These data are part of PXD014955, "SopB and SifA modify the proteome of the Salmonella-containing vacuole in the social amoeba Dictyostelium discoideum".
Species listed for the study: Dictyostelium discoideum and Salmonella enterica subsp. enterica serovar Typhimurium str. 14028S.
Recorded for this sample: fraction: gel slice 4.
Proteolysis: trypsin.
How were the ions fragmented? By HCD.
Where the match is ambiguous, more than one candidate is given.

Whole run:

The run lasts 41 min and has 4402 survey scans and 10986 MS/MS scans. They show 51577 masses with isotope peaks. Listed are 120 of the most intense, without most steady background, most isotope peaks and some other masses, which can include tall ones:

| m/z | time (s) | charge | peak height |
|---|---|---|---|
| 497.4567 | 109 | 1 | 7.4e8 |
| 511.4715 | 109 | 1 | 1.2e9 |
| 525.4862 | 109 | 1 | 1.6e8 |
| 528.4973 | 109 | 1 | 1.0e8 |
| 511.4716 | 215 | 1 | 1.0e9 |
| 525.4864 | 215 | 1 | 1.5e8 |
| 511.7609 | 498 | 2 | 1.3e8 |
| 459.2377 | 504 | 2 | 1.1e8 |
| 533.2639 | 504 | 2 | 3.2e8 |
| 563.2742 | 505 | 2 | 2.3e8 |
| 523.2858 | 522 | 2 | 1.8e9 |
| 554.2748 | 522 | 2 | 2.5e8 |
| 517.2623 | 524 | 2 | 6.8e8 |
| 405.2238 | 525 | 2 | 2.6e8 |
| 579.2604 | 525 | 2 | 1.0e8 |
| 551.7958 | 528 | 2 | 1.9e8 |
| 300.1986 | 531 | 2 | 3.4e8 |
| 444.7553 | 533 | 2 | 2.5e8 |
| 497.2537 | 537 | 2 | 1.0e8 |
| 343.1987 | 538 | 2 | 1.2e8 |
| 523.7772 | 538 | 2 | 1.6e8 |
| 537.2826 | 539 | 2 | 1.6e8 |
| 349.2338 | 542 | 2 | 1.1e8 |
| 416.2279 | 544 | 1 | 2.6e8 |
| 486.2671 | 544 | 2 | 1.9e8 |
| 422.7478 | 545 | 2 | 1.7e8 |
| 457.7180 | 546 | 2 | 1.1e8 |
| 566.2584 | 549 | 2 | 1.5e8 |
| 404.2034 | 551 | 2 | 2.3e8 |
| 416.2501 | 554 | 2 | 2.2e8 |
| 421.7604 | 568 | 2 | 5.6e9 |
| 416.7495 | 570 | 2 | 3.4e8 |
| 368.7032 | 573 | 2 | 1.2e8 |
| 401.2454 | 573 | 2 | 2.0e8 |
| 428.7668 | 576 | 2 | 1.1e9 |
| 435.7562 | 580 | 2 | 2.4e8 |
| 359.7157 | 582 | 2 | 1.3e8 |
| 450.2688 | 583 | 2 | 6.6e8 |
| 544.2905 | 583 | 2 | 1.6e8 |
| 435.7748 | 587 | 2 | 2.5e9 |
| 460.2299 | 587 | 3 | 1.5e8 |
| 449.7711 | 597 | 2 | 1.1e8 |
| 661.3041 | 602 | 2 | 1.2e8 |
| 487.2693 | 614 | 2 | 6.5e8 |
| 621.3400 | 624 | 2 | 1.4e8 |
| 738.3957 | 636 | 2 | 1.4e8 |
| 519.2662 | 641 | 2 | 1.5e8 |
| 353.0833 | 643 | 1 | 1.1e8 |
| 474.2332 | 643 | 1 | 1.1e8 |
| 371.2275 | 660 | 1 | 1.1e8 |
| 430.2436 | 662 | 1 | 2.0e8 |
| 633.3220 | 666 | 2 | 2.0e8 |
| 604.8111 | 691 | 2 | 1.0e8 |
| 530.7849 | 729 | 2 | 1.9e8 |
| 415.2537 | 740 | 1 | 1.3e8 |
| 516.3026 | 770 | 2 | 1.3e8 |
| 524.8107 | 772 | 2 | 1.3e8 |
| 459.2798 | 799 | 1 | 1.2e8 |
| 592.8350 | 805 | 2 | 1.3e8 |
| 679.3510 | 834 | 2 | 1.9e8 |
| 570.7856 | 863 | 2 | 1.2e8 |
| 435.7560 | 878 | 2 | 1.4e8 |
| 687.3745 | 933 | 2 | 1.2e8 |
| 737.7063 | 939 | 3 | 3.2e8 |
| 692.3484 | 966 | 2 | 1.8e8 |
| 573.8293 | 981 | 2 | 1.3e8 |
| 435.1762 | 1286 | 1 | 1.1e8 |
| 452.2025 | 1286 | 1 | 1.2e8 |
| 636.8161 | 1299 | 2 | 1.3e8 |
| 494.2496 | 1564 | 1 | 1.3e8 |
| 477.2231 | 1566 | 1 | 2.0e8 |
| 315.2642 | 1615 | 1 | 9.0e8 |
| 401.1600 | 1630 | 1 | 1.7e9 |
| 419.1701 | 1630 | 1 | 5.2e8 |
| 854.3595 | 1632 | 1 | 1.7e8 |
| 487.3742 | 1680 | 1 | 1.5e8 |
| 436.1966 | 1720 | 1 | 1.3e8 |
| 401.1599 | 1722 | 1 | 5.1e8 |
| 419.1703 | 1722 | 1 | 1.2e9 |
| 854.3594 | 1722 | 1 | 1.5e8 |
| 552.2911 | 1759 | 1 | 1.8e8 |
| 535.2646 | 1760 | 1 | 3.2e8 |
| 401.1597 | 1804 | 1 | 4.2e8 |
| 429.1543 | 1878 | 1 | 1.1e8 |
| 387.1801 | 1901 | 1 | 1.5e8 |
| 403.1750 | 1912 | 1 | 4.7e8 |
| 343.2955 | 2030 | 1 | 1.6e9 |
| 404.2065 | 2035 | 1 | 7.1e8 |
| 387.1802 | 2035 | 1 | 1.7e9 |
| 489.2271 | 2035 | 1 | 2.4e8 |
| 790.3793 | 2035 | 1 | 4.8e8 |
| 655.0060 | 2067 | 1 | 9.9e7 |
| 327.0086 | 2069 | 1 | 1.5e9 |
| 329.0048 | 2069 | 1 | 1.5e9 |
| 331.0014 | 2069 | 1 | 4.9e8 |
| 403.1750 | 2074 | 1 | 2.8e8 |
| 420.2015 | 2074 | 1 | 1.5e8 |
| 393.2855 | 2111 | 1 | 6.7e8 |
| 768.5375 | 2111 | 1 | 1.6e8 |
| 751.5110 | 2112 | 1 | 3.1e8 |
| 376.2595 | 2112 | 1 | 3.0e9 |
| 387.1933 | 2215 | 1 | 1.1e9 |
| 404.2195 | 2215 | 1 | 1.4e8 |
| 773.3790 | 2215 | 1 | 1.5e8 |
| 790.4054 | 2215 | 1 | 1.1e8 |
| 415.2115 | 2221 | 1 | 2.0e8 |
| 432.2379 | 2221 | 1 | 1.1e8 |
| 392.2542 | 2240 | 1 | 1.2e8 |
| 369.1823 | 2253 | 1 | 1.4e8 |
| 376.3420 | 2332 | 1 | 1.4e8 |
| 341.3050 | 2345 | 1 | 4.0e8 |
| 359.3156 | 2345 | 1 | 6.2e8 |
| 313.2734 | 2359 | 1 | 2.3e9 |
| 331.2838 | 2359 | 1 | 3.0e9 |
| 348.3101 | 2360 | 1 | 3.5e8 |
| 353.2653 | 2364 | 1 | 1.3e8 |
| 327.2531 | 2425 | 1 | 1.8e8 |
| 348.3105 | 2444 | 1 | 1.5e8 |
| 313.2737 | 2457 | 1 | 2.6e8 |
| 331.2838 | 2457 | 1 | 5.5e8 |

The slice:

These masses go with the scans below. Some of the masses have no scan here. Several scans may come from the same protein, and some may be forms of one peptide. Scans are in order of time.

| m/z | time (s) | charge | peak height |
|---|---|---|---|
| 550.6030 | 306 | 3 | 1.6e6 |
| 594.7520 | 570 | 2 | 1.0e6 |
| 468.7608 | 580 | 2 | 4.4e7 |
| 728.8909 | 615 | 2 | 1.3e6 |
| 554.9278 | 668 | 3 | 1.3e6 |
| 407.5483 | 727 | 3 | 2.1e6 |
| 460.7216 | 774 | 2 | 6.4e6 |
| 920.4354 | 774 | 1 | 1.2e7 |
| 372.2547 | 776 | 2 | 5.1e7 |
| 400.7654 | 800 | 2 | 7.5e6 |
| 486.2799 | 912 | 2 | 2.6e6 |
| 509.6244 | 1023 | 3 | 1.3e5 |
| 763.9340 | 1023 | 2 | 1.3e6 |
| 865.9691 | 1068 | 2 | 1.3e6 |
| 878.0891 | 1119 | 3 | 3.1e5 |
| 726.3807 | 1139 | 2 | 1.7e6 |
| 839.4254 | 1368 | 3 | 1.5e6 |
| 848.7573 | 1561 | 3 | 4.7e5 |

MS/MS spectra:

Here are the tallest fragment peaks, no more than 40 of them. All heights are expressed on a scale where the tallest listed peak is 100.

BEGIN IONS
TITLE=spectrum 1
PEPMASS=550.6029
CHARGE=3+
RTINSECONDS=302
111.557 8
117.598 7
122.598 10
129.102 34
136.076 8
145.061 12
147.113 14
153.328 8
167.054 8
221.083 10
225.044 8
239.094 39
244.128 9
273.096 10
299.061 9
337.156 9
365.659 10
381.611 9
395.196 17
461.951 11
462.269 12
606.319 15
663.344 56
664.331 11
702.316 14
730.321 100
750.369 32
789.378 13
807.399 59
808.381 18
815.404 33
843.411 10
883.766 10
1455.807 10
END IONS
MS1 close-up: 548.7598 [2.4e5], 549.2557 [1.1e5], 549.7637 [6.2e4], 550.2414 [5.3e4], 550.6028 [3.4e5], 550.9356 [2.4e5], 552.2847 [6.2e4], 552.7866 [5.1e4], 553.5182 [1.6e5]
Labelled peaks: -
Best match: unidentified

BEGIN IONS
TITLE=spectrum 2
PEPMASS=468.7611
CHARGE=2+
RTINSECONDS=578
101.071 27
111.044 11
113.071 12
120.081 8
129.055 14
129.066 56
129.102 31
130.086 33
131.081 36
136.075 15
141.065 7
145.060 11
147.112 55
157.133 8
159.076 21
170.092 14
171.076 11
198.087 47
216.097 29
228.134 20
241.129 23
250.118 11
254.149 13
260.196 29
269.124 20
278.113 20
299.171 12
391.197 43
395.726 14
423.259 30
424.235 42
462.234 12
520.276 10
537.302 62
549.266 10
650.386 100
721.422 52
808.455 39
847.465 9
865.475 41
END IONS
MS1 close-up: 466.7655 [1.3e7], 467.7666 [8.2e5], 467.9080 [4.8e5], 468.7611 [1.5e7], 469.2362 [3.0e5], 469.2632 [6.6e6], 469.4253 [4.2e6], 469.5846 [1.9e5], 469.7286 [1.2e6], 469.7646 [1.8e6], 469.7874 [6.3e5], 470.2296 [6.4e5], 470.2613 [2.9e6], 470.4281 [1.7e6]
Labelled peaks: y(1)+ +K at 147.11, y(2)+ +I at 260.20, y(3)+ +Y at 423.26, y(4)+ +N at 537.30, y(5)+ +L at 650.39, y(6)+ +A at 721.42, y(7)+ +S at 808.46, y(8)+ +G at 865.48, b(2)+ +AG at 129.07, b(3)+ +S at 216.10, y(1)-H2O+ at 129.10, y(1)-NH3+ at 130.09, y(4)-NH3+ at 520.28, y(7)-H2O++ at 395.73, y(8)-H2O+ at 847.47, y(8)-H2O++ at 424.24, b(3)-H2O+ at 198.09, b(4)-H2O+ at 269.12, a(2)+ at 101.07, internal SA-CO at 131.08, internal SA-H2O at 141.07, internal GS at 145.06, internal SA at 159.08, internal LN at 228.13, internal NY-CO at 250.12, internal NY at 278.11, internal ALN at 299.17, internal LNY at 391.20, internal ALNY at 462.23, Y immonium at 136.08
Best match: AGSALNYIK, 0.99

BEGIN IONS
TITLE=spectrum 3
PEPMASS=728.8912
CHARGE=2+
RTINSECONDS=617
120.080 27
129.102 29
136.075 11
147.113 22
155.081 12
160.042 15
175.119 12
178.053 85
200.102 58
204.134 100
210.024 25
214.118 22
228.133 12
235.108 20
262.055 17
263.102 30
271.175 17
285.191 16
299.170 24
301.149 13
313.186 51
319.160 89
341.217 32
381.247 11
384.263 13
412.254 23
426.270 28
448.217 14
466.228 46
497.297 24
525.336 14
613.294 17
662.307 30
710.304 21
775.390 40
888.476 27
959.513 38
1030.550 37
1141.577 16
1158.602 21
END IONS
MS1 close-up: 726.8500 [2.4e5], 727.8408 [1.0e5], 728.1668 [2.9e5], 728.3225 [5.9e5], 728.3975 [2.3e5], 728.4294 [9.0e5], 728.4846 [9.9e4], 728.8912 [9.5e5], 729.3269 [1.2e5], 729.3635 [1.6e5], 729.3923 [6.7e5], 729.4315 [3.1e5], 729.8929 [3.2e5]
Labelled peaks: y(1)+ +K at 147.11, y(7)+ at 662.31, y(8)+ +L at 775.39, y(9)+ +I at 888.48, y(10)+ +A at 959.51, y(11)+ +A at 1030.55, y(12)+ +Q at 1158.60, b(3)+ +GAA at 200.10, b(4)+ +V at 299.17, y(1)-H2O+ at 129.10, y(12)-NH3+ at 1141.58, a(4)+ at 271.18
Best match: GAAVQAAILSNEGGAK, 0.99

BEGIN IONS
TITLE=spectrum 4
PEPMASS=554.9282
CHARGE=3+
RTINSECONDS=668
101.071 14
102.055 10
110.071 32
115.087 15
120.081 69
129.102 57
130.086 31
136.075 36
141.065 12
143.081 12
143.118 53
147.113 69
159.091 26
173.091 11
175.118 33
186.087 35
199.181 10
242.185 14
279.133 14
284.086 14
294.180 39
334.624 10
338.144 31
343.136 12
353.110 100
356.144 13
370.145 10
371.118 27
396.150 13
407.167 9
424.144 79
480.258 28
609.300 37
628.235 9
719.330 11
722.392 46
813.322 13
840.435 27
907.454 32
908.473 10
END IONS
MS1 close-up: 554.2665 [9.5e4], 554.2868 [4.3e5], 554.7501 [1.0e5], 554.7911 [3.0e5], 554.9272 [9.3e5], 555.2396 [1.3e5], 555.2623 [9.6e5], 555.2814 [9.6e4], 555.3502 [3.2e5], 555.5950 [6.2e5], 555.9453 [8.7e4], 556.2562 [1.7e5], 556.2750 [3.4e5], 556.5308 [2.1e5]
Labelled peaks: y(1)+ +K at 147.11, y(2)+ +F at 294.18, y(3)+ +W at 480.26, y(4)+ +E at 609.30, y(5)+ +I at 722.39, y(7)+ +GQ at 907.45, b(2)+ +AN at 186.09, b(6)++ at 343.14, b(8)+ +AG at 813.32, b(8)++ at 407.17, y(1)-H2O+ at 129.10, y(1)-NH3+ at 130.09, b(6)-NH3++ at 334.62, b(7)-NH3++ at 370.15, Q immonium at 101.07, E immonium at 102.06, H immonium at 110.07, F immonium at 120.08, W immonium at 159.09
Best match: ANHTM[+15.9949]NAGQIEWFK, 0.99

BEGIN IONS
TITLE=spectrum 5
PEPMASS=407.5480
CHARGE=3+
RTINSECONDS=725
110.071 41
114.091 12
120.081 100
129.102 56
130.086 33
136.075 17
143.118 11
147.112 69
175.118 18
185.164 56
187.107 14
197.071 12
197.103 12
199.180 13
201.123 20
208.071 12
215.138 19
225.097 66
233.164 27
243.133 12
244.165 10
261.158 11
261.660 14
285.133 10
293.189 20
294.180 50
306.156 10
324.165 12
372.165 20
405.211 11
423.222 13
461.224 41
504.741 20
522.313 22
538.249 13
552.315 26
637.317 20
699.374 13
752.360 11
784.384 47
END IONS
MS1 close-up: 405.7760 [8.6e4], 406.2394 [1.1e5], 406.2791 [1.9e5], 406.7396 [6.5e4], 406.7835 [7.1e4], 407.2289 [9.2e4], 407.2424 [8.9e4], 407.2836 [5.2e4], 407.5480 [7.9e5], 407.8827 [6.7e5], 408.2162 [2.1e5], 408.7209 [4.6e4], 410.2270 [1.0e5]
Labelled peaks: y(1)+ +K at 147.11, y(2)+ +F at 294.18, y(3)+ +E at 423.22, y(4)+ +D at 538.25, y(5)+ +V at 637.32, y(6)+ +F at 784.38, y(7)++ +H at 461.22, y(8)++ +S at 504.74, y(1)-H2O+ at 129.10, y(1)-NH3+ at 130.09, y(3)-H2O+ at 405.21, a(2)+ at 185.16, internal VS at 187.11, internal SH-CO at 197.10, internal SH at 225.10, internal HF at 285.13, internal VSH-H2O at 306.16, internal VSH at 324.17, internal SHF at 372.17, H immonium at 110.07, F immonium at 120.08
Best match: LVSHFVDEFK, 0.99

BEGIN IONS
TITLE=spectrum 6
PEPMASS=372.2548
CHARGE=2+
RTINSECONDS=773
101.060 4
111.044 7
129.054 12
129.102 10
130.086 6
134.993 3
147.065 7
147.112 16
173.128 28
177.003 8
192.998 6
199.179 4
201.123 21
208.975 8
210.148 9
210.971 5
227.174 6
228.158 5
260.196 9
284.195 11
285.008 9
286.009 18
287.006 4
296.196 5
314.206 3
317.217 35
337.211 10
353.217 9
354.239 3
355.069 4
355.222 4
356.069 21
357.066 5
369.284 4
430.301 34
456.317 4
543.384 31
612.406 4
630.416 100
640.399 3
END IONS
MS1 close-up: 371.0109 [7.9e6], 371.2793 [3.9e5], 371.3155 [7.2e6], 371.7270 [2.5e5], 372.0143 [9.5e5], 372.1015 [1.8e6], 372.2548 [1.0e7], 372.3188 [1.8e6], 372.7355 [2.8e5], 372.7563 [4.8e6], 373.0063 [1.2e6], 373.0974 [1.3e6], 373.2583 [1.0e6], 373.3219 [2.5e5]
Labelled peaks: y(1)+ +K at 147.11, y(2)+ +L at 260.20, y(3)+ +G at 317.22, y(4)+ +I at 430.30, y(5)+ +I at 543.38, y(6)+ +S at 630.42, b(2)+ +IS at 201.12, b(3)+ +I at 314.21, y(1)-H2O+ at 129.10, y(1)-NH3+ at 130.09, y(6)-H2O+ at 612.41, b(3)-H2O+ at 296.20, a(2)+ at 173.13, internal II-CO at 199.18, internal II at 227.17, internal IIG at 284.20
Best match: ISIIGLK, 0.99

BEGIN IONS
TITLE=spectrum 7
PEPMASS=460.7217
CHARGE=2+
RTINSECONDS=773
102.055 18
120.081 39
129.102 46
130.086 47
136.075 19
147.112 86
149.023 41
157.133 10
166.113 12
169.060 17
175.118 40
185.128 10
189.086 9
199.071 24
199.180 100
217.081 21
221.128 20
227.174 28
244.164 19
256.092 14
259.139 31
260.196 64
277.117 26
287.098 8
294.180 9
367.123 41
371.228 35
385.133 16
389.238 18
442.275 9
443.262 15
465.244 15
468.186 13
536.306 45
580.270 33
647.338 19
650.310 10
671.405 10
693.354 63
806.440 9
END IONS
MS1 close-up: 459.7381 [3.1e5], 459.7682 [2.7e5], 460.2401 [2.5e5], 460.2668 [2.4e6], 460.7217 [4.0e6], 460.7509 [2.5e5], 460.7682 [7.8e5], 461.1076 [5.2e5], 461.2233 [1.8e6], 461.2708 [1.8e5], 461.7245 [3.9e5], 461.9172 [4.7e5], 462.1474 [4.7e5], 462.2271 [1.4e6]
Labelled peaks: y(1)+ +K at 147.11, y(2)+ +I at 260.20, y(3)+ +E at 389.24, y(4)+ +F at 536.31, b(2)+ +[-17.0265]-QG at 169.06, b(3)+ +S at 256.09, b(4)+ +E at 385.13, y(1)-H2O+ at 129.10, y(1)-NH3+ at 130.09, y(3)-H2O+ at 371.23, y(5)-H2O+ at 647.34, b(4)-H2O+ at 367.12, E immonium at 102.06, F immonium at 120.08
Best match: [-17.0265]-QGSEFEIK, 0.99

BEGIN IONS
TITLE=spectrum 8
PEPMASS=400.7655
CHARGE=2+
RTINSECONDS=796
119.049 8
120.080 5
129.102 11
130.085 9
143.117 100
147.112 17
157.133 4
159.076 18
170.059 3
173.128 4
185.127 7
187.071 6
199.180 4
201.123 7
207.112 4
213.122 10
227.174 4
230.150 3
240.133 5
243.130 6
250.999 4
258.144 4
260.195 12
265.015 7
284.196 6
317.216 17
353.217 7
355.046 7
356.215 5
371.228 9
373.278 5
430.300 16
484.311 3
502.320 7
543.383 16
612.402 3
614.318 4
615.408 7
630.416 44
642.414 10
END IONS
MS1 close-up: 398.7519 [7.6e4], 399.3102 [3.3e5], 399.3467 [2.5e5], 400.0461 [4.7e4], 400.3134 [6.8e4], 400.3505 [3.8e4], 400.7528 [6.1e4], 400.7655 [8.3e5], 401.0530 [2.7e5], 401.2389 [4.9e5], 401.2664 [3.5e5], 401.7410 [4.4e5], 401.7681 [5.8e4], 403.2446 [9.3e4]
Compared with scan 6, the neutral mass is about 57.02 Da heavier. Shared peaks include that scan's y(1)+, y(2)+, y(3)+, y(4)+, y(5)+ and y(6)+. Shifted by that mass: that scan's b(2)+ to 258.14, b(3)+ to 371.23.
Labelled peaks: y(1)+ +K at 147.11, y(2)+ +L at 260.20, y(3)+ +G at 317.22, y(4)+ +I at 430.30, y(5)+ +I at 543.38, y(6)+ +S at 630.42, b(2)+ +[+57.0215]-IS at 258.14, b(3)+ +I at 371.23, b(4)+ +I at 484.31, y(1)-H2O+ at 129.10, y(1)-NH3+ at 130.09, y(6)-H2O+ at 612.40, b(2)-H2O+ at 240.13, b(3)-H2O+ at 353.22, a(1)+ at 143.12, a(2)+ at 230.15, internal SI-CO at 173.13, internal II-CO at 199.18, internal SI at 201.12, internal II at 227.17, internal IIG at 284.20
Best match: [+57.0215]-ISIIGLK, 0.85

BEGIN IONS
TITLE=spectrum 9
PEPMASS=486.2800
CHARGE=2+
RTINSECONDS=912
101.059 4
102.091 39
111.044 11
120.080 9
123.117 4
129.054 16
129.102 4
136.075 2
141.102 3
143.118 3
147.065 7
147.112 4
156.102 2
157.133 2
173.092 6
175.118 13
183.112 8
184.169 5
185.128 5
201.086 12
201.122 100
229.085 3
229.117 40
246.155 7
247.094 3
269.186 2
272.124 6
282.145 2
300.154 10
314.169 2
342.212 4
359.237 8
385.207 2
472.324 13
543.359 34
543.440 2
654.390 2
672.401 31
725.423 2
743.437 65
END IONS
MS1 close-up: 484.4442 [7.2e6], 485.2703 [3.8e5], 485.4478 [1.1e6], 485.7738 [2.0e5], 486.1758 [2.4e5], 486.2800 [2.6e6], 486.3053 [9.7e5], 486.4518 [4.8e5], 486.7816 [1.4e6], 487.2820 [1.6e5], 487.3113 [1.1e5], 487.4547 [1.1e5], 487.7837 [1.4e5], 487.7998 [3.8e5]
Labelled peaks: y(1)+ +R at 175.12, y(2)+ +A at 246.16, y(3)+ +I at 359.24, y(4)+ +L at 472.32, y(5)+ +A at 543.36, y(6)+ +E at 672.40, y(7)+ +A at 743.44, b(2)+ +DL at 229.12, b(3)+ +A at 300.15, y(3)-NH3+ at 342.21, y(6)-H2O+ at 654.39, y(7)-H2O+ at 725.42, b(3)-H2O+ at 282.15, a(2)+ at 201.12, internal LA-CO at 157.13, internal AE-CO at 173.09, internal LA at 185.13, internal AE at 201.09, internal AEA at 272.12, internal LAE at 314.17, internal LAEA at 385.21
Best match: DLAEALIAR, 0.99

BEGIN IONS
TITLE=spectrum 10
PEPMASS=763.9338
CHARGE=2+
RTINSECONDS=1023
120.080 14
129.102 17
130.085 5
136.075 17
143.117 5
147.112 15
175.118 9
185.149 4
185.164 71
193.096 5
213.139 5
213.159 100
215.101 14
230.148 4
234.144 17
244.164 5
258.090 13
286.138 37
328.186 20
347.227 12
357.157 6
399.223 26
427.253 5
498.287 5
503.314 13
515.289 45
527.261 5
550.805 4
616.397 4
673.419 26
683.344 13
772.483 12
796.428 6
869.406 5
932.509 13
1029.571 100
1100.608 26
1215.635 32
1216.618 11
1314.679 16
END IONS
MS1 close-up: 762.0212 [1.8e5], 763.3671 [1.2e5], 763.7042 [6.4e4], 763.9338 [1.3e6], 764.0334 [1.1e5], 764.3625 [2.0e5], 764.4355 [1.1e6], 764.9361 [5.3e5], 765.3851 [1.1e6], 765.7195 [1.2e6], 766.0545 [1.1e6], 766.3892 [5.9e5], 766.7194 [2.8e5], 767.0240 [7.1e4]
Labelled peaks: y(1)+ +K at 147.11, y(2)+ +S at 234.14, y(3)+ +I at 347.23, y(5)+ +GV at 503.31, y(6)+ +L at 616.40, y(7)+ +G at 673.42, y(8)+ +V at 772.48, y(9)+ +C[+57.0215] at 932.51, y(10)+ +P at 1029.57, y(10)++ at 515.29, y(11)+ +A at 1100.61, y(11)++ at 550.81, y(12)+ +D at 1215.64, b(2)+ +VL at 213.16, b(4)+ +VD at 427.25, b(5)+ +A at 498.29, y(1)-H2O+ at 129.10, y(1)-NH3+ at 130.09, a(2)+ at 185.16, internal VD at 215.10, internal PC[+57.0215] at 258.09, internal VDA at 286.14, internal LVD at 328.19, internal PC[+57.0215]V at 357.16, internal LVDA at 399.22, internal PC[+57.0215]VGL at 527.26
Best match: VLVDAPC[+57.0215]VGLGVISK, 0.99

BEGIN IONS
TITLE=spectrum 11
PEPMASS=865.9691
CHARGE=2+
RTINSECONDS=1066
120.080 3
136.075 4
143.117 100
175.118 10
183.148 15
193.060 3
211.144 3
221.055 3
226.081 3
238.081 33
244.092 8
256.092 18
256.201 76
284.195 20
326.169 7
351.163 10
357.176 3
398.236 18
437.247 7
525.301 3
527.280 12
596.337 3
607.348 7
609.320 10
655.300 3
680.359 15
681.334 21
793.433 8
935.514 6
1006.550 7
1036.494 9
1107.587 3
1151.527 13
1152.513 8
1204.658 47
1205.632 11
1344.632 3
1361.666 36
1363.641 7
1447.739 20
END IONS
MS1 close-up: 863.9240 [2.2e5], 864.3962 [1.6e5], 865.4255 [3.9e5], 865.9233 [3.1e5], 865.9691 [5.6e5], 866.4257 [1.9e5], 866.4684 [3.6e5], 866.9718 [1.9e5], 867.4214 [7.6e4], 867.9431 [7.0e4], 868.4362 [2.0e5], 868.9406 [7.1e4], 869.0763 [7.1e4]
Labelled peaks: y(5)+ at 609.32, y(6)+ +A at 680.36, y(7)+ +I at 793.43, y(9)+ +AA at 935.51, y(10)+ +A at 1006.55, y(11)+ +T at 1107.59, y(12)+ +P at 1204.66, y(14)+ +NE at 1447.74, b(2)+ +[+57.0215]-II at 284.20, b(3)+ +N at 398.24, b(4)+ +E at 527.28, a(1)+ at 143.12, a(2)+ at 256.20, internal NE-H2O at 226.08, internal NE at 244.09, internal INE at 357.18, internal PTAAAI at 525.30, Y immonium at 136.08
Best match: [+57.0215]-IINEPTAAAIAYGLEK, 0.70

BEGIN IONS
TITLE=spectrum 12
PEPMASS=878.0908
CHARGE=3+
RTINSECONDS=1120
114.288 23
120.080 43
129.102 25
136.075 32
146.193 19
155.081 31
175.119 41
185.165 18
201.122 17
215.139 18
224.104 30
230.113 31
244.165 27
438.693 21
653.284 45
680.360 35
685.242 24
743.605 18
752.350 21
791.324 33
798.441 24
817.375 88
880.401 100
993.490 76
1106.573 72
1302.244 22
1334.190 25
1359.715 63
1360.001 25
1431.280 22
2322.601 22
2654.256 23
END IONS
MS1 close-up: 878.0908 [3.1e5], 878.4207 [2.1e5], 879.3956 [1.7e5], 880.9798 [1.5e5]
Labelled peaks: y(1)+ +R at 175.12, y(5)+ at 653.28, y(6)+ +V at 752.35, y(7)+ +Q at 880.40, y(8)+ +I at 993.49, y(9)+ +L at 1106.57, y(12)+ +PGV at 1359.72, y(12)++ at 680.36, b(2)+ +TQ at 230.11, internal PG at 155.08, F immonium at 120.08, Y immonium at 136.08
Best match: TQTFSTYSDNQPGVLIQVYEGER, 0.90

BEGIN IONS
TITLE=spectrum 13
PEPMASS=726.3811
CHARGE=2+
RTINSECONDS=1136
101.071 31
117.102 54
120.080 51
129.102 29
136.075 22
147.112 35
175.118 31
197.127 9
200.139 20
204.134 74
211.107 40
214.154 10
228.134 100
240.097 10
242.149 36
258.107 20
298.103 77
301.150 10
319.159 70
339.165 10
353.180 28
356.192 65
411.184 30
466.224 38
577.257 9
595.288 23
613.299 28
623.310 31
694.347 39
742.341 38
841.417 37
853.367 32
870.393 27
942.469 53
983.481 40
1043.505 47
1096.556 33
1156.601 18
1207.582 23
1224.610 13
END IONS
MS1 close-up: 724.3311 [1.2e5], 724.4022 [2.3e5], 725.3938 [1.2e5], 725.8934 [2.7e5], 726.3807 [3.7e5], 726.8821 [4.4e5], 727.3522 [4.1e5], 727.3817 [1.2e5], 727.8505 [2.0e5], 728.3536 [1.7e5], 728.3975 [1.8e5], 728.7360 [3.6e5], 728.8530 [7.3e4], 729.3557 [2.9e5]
Labelled peaks: y(1)+ +K at 147.11, y(2)+ +G at 204.13, y(3)+ +N[+0.9840] at 319.16, y(4)+ +F at 466.22, y(5)+ +F at 613.30, y(6)+ +E at 742.34, y(7)+ +Q at 870.39, y(8)+ +L at 983.48, y(9)+ +L at 1096.56, y(10)+ +Q at 1224.61, b(2)+ +VQ at 228.13, b(3)+ +Q at 356.19, y(1)-H2O+ at 129.10, y(3)-H2O+ at 301.15, y(7)-NH3+ at 853.37, y(10)-NH3+ at 1207.58, b(2)-NH3+ at 211.11, b(3)-NH3+ at 339.17, a(2)+ at 200.14, internal QL-CO at 214.15, internal QE-H2O at 240.10, internal QL at 242.15, internal QE at 258.11, Q immonium at 101.07, F immonium at 120.08
Best match: VQQLLQEFFN[+0.9840]GK, 0.99

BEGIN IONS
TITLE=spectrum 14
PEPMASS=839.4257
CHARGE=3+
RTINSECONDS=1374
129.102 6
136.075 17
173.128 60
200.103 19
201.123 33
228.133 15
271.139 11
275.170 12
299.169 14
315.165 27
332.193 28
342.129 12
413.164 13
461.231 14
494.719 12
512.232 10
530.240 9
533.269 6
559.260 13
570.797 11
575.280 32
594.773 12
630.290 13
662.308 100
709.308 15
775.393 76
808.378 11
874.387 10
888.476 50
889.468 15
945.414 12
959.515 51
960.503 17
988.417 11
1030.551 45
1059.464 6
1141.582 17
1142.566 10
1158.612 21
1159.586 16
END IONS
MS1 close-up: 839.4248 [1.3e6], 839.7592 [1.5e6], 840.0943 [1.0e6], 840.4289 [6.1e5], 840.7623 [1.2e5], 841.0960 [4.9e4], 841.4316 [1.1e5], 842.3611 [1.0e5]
Against scan 3, this peptide measures about 1059.49 Da heavier. Recurring here: scan 3's y(7)+, y(8)+, y(9)+, y(10)+, y(11)+ and y(12)+.
Labelled peaks: y(3)+ +GAK at 275.17, y(4)+ +G at 332.19, y(5)+ +E at 461.23, y(6)+ +N at 575.28, y(7)+ +S at 662.31, y(8)+ +L at 775.39, y(9)+ +I at 888.48, y(10)+ +A at 959.52, y(11)+ +A at 1030.55, y(12)+ +Q at 1158.61, b(2)+ +SI at 201.12, b(3)+ +N at 315.17, y(1)-H2O+ at 129.10, y(12)-NH3+ at 1141.58, y(12)-H2O++ at 570.80, b(7)-H2O+ at 709.31, b(8)-H2O+ at 808.38, a(2)+ at 173.13, internal QA at 200.10, internal IN at 228.13, internal QAA at 271.14, internal AVQ at 299.17, internal PDE at 342.13, internal PDEA at 413.16, internal PDEAV at 512.23, Y immonium at 136.08
Best match: SINPDEAVAYGAAVQAAILSNEGGAK, 0.90

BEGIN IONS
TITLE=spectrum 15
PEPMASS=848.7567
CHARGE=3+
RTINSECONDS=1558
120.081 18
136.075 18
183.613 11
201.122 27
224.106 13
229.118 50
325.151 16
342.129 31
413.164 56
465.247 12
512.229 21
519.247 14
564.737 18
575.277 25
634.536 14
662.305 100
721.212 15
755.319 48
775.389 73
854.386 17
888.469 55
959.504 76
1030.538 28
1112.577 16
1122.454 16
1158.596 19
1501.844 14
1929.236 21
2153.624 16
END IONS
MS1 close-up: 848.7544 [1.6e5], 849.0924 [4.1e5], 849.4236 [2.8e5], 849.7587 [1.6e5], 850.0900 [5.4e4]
Labelled peaks: y(6)+ at 575.28, y(7)+ +S at 662.31, y(8)+ +L at 775.39, y(9)+ +I at 888.47, y(10)+ +A at 959.50, y(11)+ +A at 1030.54, y(12)+ +Q at 1158.60, b(2)+ +S[+27.9949]I at 229.12, b(7)+ at 755.32, b(8)+ +V at 854.39, b(3)-H2O+ at 325.15, a(2)+ at 201.12, internal PDE at 342.13, internal PDEA at 413.16, internal PDEAV at 512.23, Y immonium at 136.08
Best match: S[+27.9949]INPDEAVAYGAAVQAAILSNEGGAK, 0.25; alternatively [+27.9949]-SINPDEAVAYGAAVQAAILSNEGGAK, 0.10
Same sequence; the site is what is uncertain.

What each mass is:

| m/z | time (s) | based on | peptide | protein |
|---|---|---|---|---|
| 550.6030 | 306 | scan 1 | unlabelled | - |
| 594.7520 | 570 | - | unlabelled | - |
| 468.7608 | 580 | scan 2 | AGSALNYIK | aco2 |
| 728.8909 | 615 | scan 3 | GAAVQAAILSNEGGAK | hspB (or a close relative) |
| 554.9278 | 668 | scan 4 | ANHTM[+15.9949]NAGQIEWFK | aco2 |
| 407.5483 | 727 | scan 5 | LVSHFVDEFK | hspB |
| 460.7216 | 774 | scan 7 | [-17.0265]-QGSEFEIK | aco2 |
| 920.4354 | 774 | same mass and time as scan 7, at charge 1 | [-17.0265]-QGSEFEIK | aco2 |
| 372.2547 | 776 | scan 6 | ISIIGLK | aco2 (or a close relative) |
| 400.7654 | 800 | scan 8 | [+57.0215]-ISIIGLK | aco2 (or a close relative) |
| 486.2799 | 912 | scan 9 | DLAEALIAR | nol1 |
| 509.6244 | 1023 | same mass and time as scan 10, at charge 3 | VLVDAPC[+57.0215]VGLGVISK | nol1 |
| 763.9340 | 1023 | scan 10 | VLVDAPC[+57.0215]VGLGVISK | nol1 |
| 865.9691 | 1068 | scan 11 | [+57.0215]-IINEPTAAAIAYGLEK (uncertain) | hspB (or a close relative), if the peptide is right |
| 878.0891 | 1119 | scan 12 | TQTFSTYSDNQPGVLIQVYEGER | hspB |
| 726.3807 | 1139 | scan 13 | VQQLLQEFFN[+0.9840]GK | hspB |
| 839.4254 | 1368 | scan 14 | SINPDEAVAYGAAVQAAILSNEGGAK | hspB (or a close relative) |
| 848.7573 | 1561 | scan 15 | S[+27.9949]INPDEAVAYGAAVQAAILSNEGGAK (only a guess) | hspB (or a close relative), if the peptide is right |

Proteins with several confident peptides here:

- Scans 2, 4, 6, 7 and 8: 4 peptides of Probable aconitate hydratase, mitochondrial (aco2, Q54XS2). These scans cover residues 711-717 and 734-764 of its 771 residues. 1 of the peptides could also come from a close relative.
- Scans 3, 5, 12, 13 and 14: 5 peptides of Heat shock cognate 70 kDa protein 1 (hspB, P36415). These scans cover residues 235-244, 344-355, 360-385 and 423-445 of its 640 residues. 2 of the peptides could also come from a close relative. Scans 11 and 15 may belong here too.
- Scans 9 and 10: 2 peptides of NOL1/NOP2/Sun family protein (nol1, Q54TL4). These scans cover residues 298-306 and 431-445 of its 647 residues.